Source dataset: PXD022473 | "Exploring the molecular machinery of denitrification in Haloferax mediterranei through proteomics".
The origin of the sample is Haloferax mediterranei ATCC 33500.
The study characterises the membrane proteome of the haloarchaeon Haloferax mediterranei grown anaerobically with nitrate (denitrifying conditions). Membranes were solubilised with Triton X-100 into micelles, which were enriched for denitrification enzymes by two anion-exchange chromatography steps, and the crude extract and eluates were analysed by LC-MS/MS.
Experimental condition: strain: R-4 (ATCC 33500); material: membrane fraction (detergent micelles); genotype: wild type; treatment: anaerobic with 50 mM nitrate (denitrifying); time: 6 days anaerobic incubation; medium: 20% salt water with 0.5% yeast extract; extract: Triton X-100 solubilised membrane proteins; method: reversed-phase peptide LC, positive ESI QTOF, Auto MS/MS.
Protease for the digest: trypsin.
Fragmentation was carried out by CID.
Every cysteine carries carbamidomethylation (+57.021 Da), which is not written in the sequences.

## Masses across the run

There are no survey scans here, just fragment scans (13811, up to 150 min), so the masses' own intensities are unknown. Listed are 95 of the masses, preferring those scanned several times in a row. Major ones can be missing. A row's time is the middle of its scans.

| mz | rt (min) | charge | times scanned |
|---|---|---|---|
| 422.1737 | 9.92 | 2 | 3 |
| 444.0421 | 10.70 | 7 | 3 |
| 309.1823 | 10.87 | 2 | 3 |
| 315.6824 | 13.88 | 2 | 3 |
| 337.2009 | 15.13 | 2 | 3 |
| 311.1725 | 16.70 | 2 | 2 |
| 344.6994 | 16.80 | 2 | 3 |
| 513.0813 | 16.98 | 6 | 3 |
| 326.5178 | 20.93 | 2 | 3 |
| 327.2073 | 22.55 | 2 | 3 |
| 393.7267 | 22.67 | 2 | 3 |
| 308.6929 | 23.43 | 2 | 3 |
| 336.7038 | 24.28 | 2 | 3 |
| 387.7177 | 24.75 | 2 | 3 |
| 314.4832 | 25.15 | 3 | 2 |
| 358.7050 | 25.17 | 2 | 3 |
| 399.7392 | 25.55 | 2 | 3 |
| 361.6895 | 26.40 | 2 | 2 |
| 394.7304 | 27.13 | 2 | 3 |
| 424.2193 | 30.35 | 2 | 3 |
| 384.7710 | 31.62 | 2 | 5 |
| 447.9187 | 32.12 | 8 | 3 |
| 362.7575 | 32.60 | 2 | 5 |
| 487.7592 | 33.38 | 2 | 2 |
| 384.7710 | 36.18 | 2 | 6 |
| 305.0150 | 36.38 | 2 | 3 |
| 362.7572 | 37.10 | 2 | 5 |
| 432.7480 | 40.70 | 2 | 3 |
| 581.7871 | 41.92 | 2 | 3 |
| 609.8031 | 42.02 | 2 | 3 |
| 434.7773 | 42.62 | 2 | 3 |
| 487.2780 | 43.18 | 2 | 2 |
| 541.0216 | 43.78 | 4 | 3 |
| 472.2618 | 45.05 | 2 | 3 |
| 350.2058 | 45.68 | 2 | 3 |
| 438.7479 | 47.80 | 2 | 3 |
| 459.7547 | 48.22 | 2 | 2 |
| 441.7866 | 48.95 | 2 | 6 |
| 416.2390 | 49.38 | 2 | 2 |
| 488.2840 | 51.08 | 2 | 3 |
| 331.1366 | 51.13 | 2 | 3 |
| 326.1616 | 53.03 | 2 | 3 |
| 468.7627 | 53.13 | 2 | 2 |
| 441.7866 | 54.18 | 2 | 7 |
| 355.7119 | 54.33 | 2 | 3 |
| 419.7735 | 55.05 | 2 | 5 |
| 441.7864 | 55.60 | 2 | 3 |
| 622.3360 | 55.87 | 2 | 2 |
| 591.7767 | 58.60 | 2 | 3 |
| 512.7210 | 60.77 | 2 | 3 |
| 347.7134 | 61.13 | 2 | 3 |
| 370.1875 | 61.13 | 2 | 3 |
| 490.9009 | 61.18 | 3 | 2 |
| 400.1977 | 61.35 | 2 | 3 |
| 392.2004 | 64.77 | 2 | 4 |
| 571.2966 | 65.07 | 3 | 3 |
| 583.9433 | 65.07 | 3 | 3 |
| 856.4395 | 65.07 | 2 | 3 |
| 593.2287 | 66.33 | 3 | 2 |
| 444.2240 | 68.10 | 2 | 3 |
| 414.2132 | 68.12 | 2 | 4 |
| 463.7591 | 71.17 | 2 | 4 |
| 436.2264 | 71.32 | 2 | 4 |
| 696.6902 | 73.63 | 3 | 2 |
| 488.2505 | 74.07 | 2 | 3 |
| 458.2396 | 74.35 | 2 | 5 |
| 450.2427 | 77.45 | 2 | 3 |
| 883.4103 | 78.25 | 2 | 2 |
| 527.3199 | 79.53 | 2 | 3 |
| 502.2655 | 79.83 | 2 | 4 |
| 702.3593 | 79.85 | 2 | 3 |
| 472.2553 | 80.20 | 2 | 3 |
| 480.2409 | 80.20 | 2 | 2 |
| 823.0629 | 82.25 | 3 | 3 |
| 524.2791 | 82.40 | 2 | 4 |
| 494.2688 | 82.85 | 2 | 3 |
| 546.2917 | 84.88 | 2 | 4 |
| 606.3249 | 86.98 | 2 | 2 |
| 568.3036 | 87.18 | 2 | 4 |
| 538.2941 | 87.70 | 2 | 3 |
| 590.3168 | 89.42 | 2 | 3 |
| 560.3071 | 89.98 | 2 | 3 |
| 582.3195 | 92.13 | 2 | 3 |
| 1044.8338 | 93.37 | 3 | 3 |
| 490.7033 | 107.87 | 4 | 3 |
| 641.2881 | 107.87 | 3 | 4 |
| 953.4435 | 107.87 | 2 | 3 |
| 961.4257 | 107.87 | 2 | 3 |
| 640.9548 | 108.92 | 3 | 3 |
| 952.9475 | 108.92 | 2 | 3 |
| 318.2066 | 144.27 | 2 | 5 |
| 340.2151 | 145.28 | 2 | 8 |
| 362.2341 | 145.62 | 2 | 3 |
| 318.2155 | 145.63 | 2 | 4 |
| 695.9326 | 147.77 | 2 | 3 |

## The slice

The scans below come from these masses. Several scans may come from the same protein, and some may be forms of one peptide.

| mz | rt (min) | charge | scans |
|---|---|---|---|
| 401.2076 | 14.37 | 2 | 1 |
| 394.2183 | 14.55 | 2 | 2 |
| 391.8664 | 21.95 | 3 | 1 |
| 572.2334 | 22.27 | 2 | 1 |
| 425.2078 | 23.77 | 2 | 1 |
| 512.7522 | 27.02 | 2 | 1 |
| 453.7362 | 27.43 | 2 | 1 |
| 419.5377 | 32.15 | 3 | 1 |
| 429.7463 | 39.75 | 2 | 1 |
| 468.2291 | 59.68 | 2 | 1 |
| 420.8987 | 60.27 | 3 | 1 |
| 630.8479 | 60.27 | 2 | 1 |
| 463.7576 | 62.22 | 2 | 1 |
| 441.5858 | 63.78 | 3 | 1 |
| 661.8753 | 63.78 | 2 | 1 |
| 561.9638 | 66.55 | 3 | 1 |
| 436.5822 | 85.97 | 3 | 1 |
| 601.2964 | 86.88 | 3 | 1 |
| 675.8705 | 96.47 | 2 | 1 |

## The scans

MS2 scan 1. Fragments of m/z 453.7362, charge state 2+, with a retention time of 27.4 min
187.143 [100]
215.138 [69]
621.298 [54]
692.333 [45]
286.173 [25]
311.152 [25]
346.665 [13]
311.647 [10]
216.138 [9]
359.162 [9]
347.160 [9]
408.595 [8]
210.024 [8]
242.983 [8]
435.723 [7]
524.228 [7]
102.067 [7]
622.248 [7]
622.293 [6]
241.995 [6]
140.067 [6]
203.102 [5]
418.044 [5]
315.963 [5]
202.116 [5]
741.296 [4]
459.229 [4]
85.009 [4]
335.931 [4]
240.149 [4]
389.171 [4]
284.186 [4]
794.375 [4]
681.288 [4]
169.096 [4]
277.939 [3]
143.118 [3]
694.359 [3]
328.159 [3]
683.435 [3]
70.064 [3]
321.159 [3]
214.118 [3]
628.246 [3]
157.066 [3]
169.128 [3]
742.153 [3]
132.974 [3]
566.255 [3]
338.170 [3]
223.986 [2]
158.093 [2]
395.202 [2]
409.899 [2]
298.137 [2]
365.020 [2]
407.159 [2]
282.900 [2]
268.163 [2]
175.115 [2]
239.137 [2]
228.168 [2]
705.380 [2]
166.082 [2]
Peak annotations:
70.064 immonium P
158.093 y1-NH3
169.096 internal-AP
187.143 a2
215.138 b2
268.163 b3-H2O
286.173 b3
298.137 internal-APE
311.152 y5^2
395.202 y3
621.298 y5
692.333 y6
Interpretation: TLAPEGYR
Match confidence: 75%
Competing matches: -

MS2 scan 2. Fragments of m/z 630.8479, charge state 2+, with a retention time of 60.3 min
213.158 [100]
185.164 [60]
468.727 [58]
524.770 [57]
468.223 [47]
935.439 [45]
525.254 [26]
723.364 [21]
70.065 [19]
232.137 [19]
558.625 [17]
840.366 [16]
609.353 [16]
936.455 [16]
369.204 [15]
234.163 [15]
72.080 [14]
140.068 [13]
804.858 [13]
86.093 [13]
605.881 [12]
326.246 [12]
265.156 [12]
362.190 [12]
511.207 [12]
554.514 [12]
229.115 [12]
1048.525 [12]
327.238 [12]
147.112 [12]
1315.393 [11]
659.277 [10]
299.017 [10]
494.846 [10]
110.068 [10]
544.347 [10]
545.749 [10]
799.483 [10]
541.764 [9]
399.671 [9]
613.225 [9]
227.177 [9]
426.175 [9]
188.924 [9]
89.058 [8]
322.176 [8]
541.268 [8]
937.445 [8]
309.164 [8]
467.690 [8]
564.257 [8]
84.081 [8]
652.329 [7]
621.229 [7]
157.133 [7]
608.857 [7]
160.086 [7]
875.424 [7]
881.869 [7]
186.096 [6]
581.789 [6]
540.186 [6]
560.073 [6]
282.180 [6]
Peak annotations:
70.065 immonium P
72.080 immonium V
110.068 immonium H
185.164 a2
213.158 b2
232.137 y2
326.246 b3
362.190 y6^2
369.204 y3
468.223 y8^2
524.770 y9^2
609.353 b6
652.329 y5
723.364 y6
935.439 y8
1048.525 y9
Interpretation: VILPDAPWHGR
Match confidence: 90%
Competing matches: -

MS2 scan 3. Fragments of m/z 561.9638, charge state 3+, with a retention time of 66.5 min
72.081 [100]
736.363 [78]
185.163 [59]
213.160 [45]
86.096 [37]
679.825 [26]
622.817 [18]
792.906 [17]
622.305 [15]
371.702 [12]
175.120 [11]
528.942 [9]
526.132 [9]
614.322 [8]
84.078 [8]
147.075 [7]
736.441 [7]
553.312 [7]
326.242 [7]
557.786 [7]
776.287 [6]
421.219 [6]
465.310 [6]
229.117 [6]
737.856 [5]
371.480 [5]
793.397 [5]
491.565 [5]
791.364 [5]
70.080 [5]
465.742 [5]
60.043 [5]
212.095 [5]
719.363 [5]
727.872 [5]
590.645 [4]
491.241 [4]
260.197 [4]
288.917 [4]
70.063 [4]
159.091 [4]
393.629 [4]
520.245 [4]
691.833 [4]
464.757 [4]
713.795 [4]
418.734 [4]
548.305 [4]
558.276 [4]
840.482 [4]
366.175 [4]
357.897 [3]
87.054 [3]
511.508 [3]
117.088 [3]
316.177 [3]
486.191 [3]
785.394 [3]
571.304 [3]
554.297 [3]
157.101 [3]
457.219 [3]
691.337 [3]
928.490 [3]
Peak annotations:
70.063 immonium P
72.081 immonium V
86.096 immonium L/I
87.054 immonium N
159.091 immonium W
175.120 y1
185.163 a2
213.160 b2
229.117 internal-LD
326.242 b3
371.702 y6^2
464.757 y8^2
528.942 y13^3
557.786 y9^2
622.305 y10^2
679.825 y11^2
736.363 y12^2
792.906 y13^2
928.490 y8
Interpretation: VLLDEWSVPEANRR
Match confidence: 99%
Competing matches: -

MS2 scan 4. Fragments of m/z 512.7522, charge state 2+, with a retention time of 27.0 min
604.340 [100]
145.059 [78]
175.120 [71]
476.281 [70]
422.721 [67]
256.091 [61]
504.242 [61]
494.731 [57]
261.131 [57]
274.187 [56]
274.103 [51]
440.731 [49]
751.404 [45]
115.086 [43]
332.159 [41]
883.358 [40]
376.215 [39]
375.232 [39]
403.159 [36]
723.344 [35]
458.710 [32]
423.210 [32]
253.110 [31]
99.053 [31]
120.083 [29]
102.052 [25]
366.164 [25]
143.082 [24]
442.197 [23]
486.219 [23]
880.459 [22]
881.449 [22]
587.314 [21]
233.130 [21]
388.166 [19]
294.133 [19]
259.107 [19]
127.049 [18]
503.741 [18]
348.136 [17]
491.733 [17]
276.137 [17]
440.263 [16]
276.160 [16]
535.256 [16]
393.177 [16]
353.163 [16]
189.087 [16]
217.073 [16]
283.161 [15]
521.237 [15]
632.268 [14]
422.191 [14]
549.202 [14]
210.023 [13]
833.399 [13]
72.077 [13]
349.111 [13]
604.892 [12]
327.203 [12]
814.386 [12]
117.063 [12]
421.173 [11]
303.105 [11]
Peak annotations:
120.083 immonium F
127.049 b2-H2O
145.059 b2
175.120 y1
256.091 b3-H2O
274.103 b3
274.187 y2
375.232 y3
376.215 y6^2
393.177 a4
403.159 b4-H2O
421.173 b4
440.731 y7^2
476.281 y4
504.242 precursor-NH3^2
587.314 y5-NH3
604.340 y5
632.268 b6-H2O
751.404 y6
880.459 y7
Interpretation: GSEFQTTVR
Match confidence: 90%
Competing matches: -

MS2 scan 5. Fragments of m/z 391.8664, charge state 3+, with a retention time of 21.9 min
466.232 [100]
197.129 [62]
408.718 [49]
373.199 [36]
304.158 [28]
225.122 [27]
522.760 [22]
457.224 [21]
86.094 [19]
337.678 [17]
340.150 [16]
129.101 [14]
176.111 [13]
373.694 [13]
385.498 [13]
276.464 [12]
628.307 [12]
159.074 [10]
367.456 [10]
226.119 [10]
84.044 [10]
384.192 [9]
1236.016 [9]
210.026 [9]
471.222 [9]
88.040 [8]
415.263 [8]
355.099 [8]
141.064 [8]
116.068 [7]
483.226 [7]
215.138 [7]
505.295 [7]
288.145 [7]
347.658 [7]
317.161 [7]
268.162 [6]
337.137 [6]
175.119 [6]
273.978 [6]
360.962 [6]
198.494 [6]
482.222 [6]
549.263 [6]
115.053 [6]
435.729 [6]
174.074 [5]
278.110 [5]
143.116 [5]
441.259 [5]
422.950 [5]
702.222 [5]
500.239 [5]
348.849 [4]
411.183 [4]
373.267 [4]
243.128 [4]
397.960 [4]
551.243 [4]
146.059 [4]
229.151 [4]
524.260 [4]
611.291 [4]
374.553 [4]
Peak annotations:
84.044 immonium E-H2O
86.094 immonium L/I
88.040 immonium D
175.119 y1
215.138 a2
225.122 b2-H2O
288.145 y4^2
304.158 y2
337.678 y5^2
340.150 b3-H2O
348.849 y9^3
373.199 y6^2
408.718 y7^2
411.183 b4-H2O
457.224 y8-H2O^2
466.232 y8^2
482.222 b5-H2O
500.239 b5
Interpretation: ELDAAVRDER
Match confidence: 99%
Competing matches: -

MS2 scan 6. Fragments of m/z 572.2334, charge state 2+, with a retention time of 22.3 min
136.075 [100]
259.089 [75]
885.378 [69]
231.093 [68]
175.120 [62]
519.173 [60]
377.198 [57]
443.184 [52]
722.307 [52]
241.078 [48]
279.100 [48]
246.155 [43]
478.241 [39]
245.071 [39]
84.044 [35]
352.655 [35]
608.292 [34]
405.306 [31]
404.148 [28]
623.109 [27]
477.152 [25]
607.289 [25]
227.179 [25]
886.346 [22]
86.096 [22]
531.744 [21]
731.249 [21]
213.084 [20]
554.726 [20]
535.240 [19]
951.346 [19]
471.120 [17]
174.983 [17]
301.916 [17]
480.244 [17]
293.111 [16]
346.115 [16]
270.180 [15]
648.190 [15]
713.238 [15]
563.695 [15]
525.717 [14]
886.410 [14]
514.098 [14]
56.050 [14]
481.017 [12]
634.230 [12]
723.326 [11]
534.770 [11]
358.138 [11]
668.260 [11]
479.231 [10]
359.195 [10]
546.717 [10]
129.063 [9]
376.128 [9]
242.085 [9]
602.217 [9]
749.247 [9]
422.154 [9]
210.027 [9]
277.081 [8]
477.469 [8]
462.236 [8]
Peak annotations:
84.044 immonium E-H2O
136.075 immonium Y
175.120 y1
231.093 a2
241.078 b2-H2O
246.155 y2
259.089 b2
293.111 internal-EY
352.655 y6-H2O^2
377.198 y3
404.148 b3-H2O
422.154 b3
443.184 y7^2
478.241 y4
519.173 b4-H2O
607.289 y5
722.307 y6
885.378 y7
951.346 b8-H2O
Interpretation: EEYDETMAR
Match confidence: 99%
Competing matches: -

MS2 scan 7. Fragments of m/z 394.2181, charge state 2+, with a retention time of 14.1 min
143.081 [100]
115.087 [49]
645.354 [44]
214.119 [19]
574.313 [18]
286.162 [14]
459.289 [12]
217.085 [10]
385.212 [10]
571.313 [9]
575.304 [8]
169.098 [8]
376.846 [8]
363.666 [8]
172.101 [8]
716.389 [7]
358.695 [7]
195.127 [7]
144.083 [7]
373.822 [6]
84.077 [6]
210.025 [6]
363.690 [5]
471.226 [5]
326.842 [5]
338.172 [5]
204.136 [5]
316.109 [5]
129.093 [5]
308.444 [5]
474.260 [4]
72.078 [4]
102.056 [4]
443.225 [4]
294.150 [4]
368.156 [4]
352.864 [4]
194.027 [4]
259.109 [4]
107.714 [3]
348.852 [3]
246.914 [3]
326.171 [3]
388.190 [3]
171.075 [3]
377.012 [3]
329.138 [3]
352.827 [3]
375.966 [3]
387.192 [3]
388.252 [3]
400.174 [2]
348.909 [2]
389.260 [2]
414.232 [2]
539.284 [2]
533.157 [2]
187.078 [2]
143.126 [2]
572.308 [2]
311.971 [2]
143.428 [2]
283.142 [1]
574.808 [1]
Peak annotations:
115.087 a2
143.081 b2
144.083 b2+i
204.136 y2
214.119 b3
329.138 b4
358.695 y8^2
385.212 precursor-H2O^2
388.252 y4
400.174 b5
443.225 a6
459.289 y5
471.226 b6
574.313 y6
645.354 y7
716.389 y8
Interpretation: AAADAALGK
Match confidence: 99%
Competing matches: -

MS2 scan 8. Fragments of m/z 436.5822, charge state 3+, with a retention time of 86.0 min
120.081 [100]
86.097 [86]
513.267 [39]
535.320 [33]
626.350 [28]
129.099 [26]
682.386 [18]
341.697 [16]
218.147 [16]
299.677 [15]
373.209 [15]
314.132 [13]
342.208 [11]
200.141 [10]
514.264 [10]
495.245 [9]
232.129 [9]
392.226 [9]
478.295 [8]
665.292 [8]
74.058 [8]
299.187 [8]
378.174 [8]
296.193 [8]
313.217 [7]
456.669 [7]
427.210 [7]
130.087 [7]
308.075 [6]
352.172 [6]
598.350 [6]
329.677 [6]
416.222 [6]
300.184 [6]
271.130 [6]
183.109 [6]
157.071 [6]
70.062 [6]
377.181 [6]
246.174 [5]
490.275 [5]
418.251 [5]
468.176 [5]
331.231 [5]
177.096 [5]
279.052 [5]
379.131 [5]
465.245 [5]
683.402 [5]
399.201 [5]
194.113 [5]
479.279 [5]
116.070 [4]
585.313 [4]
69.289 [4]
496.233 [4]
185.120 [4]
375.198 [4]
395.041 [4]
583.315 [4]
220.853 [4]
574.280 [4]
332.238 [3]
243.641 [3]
Peak annotations:
70.062 immonium P
86.097 immonium L/I
120.081 immonium F
130.087 y1-NH3
183.109 b2-NH3
200.141 b2
218.147 y2
314.132 internal-PTD
331.231 y3
341.697 y6^2
465.245 internal-IFGF
478.295 y4
495.245 b5-H2O
496.233 b5-NH3
513.267 b5
535.320 y5
574.280 internal-PTDIF
598.350 a6
626.350 b6
682.386 y6
Interpretation: AKPTDIFGFLAK
Match confidence: 99%
Competing matches: -

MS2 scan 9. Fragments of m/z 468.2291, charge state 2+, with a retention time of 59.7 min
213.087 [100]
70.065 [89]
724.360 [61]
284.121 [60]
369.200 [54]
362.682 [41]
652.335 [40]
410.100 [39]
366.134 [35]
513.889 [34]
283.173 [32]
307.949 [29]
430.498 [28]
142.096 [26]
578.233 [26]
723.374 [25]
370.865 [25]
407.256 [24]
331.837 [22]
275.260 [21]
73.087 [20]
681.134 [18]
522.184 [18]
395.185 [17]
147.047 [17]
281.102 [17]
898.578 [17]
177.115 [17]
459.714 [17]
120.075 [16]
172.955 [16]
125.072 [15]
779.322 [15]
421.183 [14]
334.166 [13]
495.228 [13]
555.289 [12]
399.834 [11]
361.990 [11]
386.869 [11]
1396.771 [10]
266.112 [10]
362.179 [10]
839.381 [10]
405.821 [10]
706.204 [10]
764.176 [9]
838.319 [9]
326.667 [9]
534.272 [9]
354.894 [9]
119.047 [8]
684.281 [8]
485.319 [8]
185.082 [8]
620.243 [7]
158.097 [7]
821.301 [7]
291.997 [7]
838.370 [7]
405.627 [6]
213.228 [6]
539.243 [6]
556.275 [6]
Compared with scan 2, the neutral mass is about 325.24 Da lighter. Recurring here: scan 2's y3, y5 and y6. Moved by the same mass: scan 2's b6 to 284.121 (b3 here).
Peak annotations:
70.065 immonium P
213.087 b2
266.112 b3-H2O
284.121 b3
326.667 y5^2
369.200 y3
459.714 precursor-NH3^2
555.289 y4
652.335 y5
723.374 y6
Interpretation: PDAPWHGR
Match confidence: 90%
Competing matches: -

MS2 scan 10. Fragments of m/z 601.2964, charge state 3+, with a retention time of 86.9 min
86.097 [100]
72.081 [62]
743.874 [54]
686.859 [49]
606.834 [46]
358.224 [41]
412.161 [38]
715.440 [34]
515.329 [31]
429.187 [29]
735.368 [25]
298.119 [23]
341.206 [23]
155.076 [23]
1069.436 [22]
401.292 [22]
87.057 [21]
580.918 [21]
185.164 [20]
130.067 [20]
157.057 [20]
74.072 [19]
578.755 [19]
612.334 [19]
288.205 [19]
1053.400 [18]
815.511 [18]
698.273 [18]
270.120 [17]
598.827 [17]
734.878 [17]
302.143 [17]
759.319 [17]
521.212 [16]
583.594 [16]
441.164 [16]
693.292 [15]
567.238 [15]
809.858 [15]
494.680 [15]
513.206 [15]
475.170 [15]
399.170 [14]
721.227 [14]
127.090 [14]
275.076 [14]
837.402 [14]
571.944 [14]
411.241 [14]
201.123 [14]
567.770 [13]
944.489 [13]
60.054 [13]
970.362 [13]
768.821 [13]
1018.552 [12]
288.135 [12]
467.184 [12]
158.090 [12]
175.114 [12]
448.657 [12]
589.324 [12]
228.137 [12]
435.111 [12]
Peak annotations:
72.081 immonium V
86.097 immonium L/I
158.090 y1-NH3
175.114 y1
201.123 internal-LS
288.135 a2
288.205 y2
298.119 b2-H2O
358.224 y6^2
401.292 y3
412.161 b3-H2O
494.680 b8^2
515.329 y4
606.834 y11^2
686.859 y12^2
715.440 y6
734.878 y13-H2O^2
735.368 y13-NH3^2
743.874 y13^2
970.362 b8-H2O
1069.436 b9-H2O
Interpretation: EWNCGHFGVLSNLIR
Match confidence: 99%
Competing matches: -

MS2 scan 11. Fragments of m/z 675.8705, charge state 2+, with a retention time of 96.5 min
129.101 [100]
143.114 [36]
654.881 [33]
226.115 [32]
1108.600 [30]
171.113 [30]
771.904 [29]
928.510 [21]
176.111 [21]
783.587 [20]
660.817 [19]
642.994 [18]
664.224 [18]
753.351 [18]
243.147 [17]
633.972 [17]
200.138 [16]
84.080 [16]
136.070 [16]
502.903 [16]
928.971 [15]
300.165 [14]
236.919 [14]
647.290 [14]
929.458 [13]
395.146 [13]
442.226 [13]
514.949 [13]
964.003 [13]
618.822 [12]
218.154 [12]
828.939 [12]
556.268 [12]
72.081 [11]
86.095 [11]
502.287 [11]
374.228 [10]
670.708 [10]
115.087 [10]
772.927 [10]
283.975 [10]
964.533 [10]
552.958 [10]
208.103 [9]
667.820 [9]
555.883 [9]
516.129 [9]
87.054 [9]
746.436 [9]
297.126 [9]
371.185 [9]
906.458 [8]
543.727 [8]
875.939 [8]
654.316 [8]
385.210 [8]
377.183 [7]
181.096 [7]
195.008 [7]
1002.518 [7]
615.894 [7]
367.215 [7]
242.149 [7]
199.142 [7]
Peak annotations:
84.080 immonium K-NH3
86.095 immonium L/I
87.054 a1
129.101 y1-H2O
200.138 y2-H2O
218.154 y2
226.115 b2-NH3
243.147 b2
556.268 b5
1002.518 b9-H2O
1108.600 y10
Interpretation: (+43.01)-AKPTDIFGFLAK
Match confidence: 20%
Competing matches: AK(+43.01)PTDIFGFLAK (5%)
Localization is not certain.

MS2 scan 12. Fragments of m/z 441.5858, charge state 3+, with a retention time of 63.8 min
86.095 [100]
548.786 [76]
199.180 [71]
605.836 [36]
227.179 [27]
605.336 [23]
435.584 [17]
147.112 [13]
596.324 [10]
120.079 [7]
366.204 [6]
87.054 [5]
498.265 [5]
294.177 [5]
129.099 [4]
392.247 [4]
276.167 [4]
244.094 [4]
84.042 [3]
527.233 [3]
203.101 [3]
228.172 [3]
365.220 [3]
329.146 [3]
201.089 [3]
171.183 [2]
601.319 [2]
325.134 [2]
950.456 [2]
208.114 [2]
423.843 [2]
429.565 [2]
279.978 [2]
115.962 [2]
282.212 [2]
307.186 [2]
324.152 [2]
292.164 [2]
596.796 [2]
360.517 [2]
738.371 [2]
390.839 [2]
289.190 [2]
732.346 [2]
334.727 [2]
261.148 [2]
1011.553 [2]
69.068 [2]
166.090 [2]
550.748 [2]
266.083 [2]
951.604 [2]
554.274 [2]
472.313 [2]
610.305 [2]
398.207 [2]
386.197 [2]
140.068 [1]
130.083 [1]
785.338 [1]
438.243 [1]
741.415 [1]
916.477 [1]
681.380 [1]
Peak annotations:
86.095 immonium L/I
120.079 immonium F
130.083 y1-NH3
147.112 y1
199.180 a2
203.101 internal-TT
227.179 b2
276.167 y2-H2O
294.177 y2
365.220 y3
435.584 precursor-H2O^3
498.265 y8^2
548.786 y9^2
596.324 y10-H2O^2
605.336 y10^2
738.371 y6
1011.553 b9-H2O
Interpretation: LLTTRPFEAFK
Match confidence: 99%
Competing matches: -

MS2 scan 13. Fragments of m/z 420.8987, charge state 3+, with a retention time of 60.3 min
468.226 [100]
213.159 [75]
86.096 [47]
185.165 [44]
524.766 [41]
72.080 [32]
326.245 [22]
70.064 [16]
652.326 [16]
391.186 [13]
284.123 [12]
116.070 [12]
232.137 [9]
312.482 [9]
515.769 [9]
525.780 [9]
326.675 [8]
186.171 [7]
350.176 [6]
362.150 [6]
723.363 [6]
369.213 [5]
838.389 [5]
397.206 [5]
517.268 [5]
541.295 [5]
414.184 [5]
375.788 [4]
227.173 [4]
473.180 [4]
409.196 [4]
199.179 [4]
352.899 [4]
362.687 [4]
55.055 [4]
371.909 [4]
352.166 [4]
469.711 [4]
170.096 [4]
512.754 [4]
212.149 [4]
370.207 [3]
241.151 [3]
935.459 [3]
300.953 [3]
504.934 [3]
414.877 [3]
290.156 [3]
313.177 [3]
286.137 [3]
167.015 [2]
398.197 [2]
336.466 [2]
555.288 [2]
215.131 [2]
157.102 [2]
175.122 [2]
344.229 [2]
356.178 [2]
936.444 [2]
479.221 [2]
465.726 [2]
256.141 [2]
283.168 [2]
The same neutral mass as scan 2, at another charge and at about the same time. The peaks in common include scan 2's b2, b3, y2, y5, y6, y8, y8^2 and y9^2.
Peak annotations:
70.064 immonium P
72.080 immonium V
86.096 immonium L/I
185.165 a2
186.171 a2+i
199.179 internal-IL-CO
213.159 b2
227.173 internal-IL
232.137 y2
284.123 internal-PDA
326.245 b3
352.166 y3-NH3
397.206 internal-LPDA
468.226 y8^2
515.769 y9-H2O^2
524.766 y9^2
652.326 y5
723.363 y6
838.389 y7
935.459 y8
Interpretation: VILPDAPWHGR
Match confidence: 99%
Competing matches: -

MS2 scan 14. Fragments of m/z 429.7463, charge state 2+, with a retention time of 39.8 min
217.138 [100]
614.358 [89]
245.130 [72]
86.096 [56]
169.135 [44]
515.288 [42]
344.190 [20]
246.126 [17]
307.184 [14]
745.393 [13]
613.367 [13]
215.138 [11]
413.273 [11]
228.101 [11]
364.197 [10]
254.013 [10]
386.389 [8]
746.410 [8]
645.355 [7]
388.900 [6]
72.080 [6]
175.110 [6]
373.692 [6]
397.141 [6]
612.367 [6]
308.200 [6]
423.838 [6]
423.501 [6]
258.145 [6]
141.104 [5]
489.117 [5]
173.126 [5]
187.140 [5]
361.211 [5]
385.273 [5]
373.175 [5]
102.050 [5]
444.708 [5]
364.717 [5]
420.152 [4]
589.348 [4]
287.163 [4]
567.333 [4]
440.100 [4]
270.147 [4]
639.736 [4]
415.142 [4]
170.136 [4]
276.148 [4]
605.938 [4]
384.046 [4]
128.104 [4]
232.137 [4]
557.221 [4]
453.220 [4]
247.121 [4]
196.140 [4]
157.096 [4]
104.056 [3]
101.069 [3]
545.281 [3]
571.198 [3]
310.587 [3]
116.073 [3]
Peak annotations:
72.080 immonium V
86.096 immonium L/I
104.056 immonium M
157.096 internal-VG
217.138 a2
232.137 y2
245.130 b2
258.145 y5^2
344.190 b3
364.197 y7-H2O^2
515.288 y5
614.358 y6
745.393 y7
Interpretation: LMVSPVGR
Match confidence: 95%
Competing matches: -

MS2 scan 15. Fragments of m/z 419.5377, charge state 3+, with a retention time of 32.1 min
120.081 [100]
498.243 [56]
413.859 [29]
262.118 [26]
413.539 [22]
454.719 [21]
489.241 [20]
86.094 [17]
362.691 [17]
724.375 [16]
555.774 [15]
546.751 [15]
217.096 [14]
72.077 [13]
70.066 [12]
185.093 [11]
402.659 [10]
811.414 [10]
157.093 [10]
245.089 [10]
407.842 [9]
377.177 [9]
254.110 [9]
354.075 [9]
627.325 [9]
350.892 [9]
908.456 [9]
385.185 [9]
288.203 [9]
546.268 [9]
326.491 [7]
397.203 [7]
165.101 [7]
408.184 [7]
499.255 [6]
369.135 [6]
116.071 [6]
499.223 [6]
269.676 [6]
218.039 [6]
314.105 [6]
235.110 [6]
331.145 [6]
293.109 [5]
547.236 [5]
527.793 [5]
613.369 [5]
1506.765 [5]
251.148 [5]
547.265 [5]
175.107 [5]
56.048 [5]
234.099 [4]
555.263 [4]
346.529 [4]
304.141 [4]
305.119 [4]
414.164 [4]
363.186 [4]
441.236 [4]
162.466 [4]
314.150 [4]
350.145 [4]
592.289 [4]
Peak annotations:
70.066 immonium P
86.094 immonium L/I
120.081 immonium F
185.093 internal-SP
245.089 b2-NH3
251.148 internal-HL
262.118 b2
331.145 b3-H2O
362.691 y6^2
377.177 y3
397.203 y7-H2O^2
413.539 precursor-H2O^3
413.859 precursor-NH3^3
489.241 y9-H2O^2
498.243 y9^2
546.268 y10-H2O^2
546.751 y10-NH3^2
555.263 y10^2
627.325 y5
724.375 y6
811.414 y7
908.456 y8
Interpretation: FNSPSPHLSDR
Match confidence: 99%
Competing matches: -

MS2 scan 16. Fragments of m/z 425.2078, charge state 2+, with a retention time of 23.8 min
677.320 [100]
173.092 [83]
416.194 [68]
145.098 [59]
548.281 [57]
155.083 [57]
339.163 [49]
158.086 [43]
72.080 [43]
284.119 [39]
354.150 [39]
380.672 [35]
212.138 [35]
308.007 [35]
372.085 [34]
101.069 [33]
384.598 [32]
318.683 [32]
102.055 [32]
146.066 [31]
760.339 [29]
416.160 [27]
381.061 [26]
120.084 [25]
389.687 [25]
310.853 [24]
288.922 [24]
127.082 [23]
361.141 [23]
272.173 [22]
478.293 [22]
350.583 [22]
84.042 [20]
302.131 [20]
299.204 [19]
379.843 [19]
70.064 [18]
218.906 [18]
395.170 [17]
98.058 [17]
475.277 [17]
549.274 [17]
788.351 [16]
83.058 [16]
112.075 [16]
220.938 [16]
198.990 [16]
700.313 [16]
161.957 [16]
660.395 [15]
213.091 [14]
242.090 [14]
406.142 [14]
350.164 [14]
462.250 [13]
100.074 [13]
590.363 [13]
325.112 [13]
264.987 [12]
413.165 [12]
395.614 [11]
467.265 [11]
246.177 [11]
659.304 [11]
Peak annotations:
70.064 immonium P
84.042 immonium E-H2O
102.055 immonium E
145.098 a2
155.083 b2-H2O
173.092 b2
272.173 y2
284.119 b3-H2O
302.131 b3
339.163 y5^2
389.687 y6^2
413.165 b4-H2O
416.194 precursor-H2O^2
548.281 y4
659.304 y5-H2O
677.320 y5
Interpretation: ATEEFPR
Match confidence: 80%
Competing matches: -

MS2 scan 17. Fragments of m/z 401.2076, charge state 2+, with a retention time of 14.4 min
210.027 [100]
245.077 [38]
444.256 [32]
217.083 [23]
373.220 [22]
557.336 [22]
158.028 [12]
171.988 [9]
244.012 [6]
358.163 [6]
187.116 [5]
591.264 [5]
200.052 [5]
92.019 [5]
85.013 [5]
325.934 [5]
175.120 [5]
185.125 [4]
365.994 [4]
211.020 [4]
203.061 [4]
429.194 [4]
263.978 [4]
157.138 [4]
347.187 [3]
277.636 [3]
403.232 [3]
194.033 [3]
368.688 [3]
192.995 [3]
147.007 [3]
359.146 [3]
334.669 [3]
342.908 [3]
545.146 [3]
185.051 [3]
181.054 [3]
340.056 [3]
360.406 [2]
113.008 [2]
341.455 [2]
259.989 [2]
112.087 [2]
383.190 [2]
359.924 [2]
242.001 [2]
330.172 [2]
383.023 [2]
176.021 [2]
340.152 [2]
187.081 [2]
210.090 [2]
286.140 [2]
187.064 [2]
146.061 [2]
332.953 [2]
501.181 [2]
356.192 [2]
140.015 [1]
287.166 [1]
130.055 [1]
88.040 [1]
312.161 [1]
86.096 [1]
Peak annotations:
86.096 immonium L/I
88.040 a1
112.087 immonium R-NH3
175.120 y1
217.083 a2
245.077 b2
330.172 a3
340.152 b3-H2O
356.192 y3-NH3
358.163 b3
373.220 y3
429.194 b4
444.256 y4
557.336 y5
Interpretation: DEIAPTR
Match confidence: 90%
Competing matches: -

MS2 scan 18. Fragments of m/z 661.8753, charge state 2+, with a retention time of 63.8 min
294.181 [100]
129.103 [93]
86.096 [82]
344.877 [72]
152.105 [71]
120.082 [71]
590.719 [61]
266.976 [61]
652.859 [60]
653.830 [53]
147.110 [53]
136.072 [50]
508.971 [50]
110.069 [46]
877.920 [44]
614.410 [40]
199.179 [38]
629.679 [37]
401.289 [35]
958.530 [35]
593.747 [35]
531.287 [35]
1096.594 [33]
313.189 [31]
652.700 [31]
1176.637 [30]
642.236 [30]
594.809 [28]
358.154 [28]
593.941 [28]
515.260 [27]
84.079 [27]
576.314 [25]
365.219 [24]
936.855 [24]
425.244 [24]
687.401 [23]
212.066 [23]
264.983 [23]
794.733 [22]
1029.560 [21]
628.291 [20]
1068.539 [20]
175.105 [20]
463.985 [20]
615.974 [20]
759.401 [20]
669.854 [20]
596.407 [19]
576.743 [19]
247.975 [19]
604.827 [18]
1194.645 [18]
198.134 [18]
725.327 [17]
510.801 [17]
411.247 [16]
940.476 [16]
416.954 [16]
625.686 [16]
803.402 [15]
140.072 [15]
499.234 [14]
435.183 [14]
Peak annotations:
86.096 immonium L/I
120.082 immonium F
129.103 y1-H2O
199.179 a2
294.181 y2
365.219 y3
652.859 precursor-H2O^2
958.530 b8
1029.560 b9
1096.594 y9
1176.637 b10
Interpretation: LLTTRPFEAFK
Match confidence: 90%
Competing matches: -

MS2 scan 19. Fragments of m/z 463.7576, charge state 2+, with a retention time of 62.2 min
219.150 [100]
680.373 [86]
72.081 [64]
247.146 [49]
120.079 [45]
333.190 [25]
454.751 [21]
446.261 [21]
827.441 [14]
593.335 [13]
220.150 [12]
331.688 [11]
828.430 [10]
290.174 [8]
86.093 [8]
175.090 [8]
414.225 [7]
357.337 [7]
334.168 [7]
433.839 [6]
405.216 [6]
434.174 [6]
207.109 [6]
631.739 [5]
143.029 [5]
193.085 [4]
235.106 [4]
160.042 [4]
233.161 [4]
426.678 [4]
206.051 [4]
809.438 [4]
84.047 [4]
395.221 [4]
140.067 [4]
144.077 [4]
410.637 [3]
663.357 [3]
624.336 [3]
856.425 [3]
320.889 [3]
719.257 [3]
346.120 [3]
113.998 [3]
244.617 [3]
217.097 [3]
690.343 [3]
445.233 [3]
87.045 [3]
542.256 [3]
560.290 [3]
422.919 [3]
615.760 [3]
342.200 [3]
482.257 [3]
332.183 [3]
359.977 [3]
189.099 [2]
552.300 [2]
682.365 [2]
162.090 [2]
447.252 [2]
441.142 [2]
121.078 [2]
Peak annotations:
72.081 immonium V
86.093 immonium L/I
120.079 immonium F
217.097 internal-FS-H2O
219.150 a2
235.106 internal-FS
247.146 b2
331.688 y6-H2O^2
332.183 y6-NH3^2
333.190 y3
405.216 y7-H2O^2
414.225 y7^2
454.751 precursor-H2O^2
593.335 y5
663.357 y6-NH3
680.373 y6
809.438 y7-H2O
827.441 y7
Interpretation: VFSFIGTR
Match confidence: 90%
Competing matches: -

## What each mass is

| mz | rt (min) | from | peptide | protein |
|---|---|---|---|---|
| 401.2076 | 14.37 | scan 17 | DEIAPTR | Abhydrolase domain-containing 18 (I3R5H1) |
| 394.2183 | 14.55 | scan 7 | AAADAALGK | Abhydrolase domain-containing 18 (I3R5H1) |
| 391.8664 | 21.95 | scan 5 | ELDAAVRDER | Abhydrolase domain-containing 18 (I3R5H1) |
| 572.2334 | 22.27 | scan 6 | EEYDETMAR | Abhydrolase domain-containing 18 (I3R5H1) |
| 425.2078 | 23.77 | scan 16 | ATEEFPR (uncertain) | Abhydrolase domain-containing 18 (I3R5H1), if the peptide is right |
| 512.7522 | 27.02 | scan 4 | GSEFQTTVR | Abhydrolase domain-containing 18 (I3R5H1) |
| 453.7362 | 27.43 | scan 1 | TLAPEGYR (uncertain) | Abhydrolase domain-containing 18 (I3R5H1), if the peptide is right |
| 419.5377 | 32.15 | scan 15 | FNSPSPHLSDR | Abhydrolase domain-containing 18 (I3R5H1) |
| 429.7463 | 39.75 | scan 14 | LMVSPVGR | Abhydrolase domain-containing 18 (I3R5H1) |
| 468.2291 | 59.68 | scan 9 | PDAPWHGR | Abhydrolase domain-containing 18 (I3R5H1) |
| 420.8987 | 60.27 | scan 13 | VILPDAPWHGR | Abhydrolase domain-containing 18 (I3R5H1) |
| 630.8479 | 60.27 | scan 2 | VILPDAPWHGR | Abhydrolase domain-containing 18 (I3R5H1) |
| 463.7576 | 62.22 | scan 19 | VFSFIGTR | Abhydrolase domain-containing 18 (I3R5H1) |
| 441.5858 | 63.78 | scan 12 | LLTTRPFEAFK | Abhydrolase domain-containing 18 (I3R5H1) |
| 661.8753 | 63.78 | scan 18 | LLTTRPFEAFK | Abhydrolase domain-containing 18 (I3R5H1) |
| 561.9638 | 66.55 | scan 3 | VLLDEWSVPEANRR | Abhydrolase domain-containing 18 (I3R5H1) |
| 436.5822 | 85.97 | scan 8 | AKPTDIFGFLAK | Abhydrolase domain-containing 18 (I3R5H1) |
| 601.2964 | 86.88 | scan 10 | EWNCGHFGVLSNLIR | Abhydrolase domain-containing 18 (I3R5H1) |
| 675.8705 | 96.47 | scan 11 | (+43.01)-AKPTDIFGFLAK (only a guess) | Abhydrolase domain-containing 18 (I3R5H1), if the peptide is right |

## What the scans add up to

- Scans 2, 3, 4, 5, 6, 7, 8, 9, 10, 12, 13, 14, 15, 17, 18 and 19: 14 peptides of Abhydrolase domain-containing 18 (HFX_1776, I3R5H1). These scans cover residues 19-37, 52-60, 93-101, 132-143, 207-217, 268-278, 413-427, 431-468 and 470-479 of its 484 residues. Scans 1, 11 and 16 may belong here too.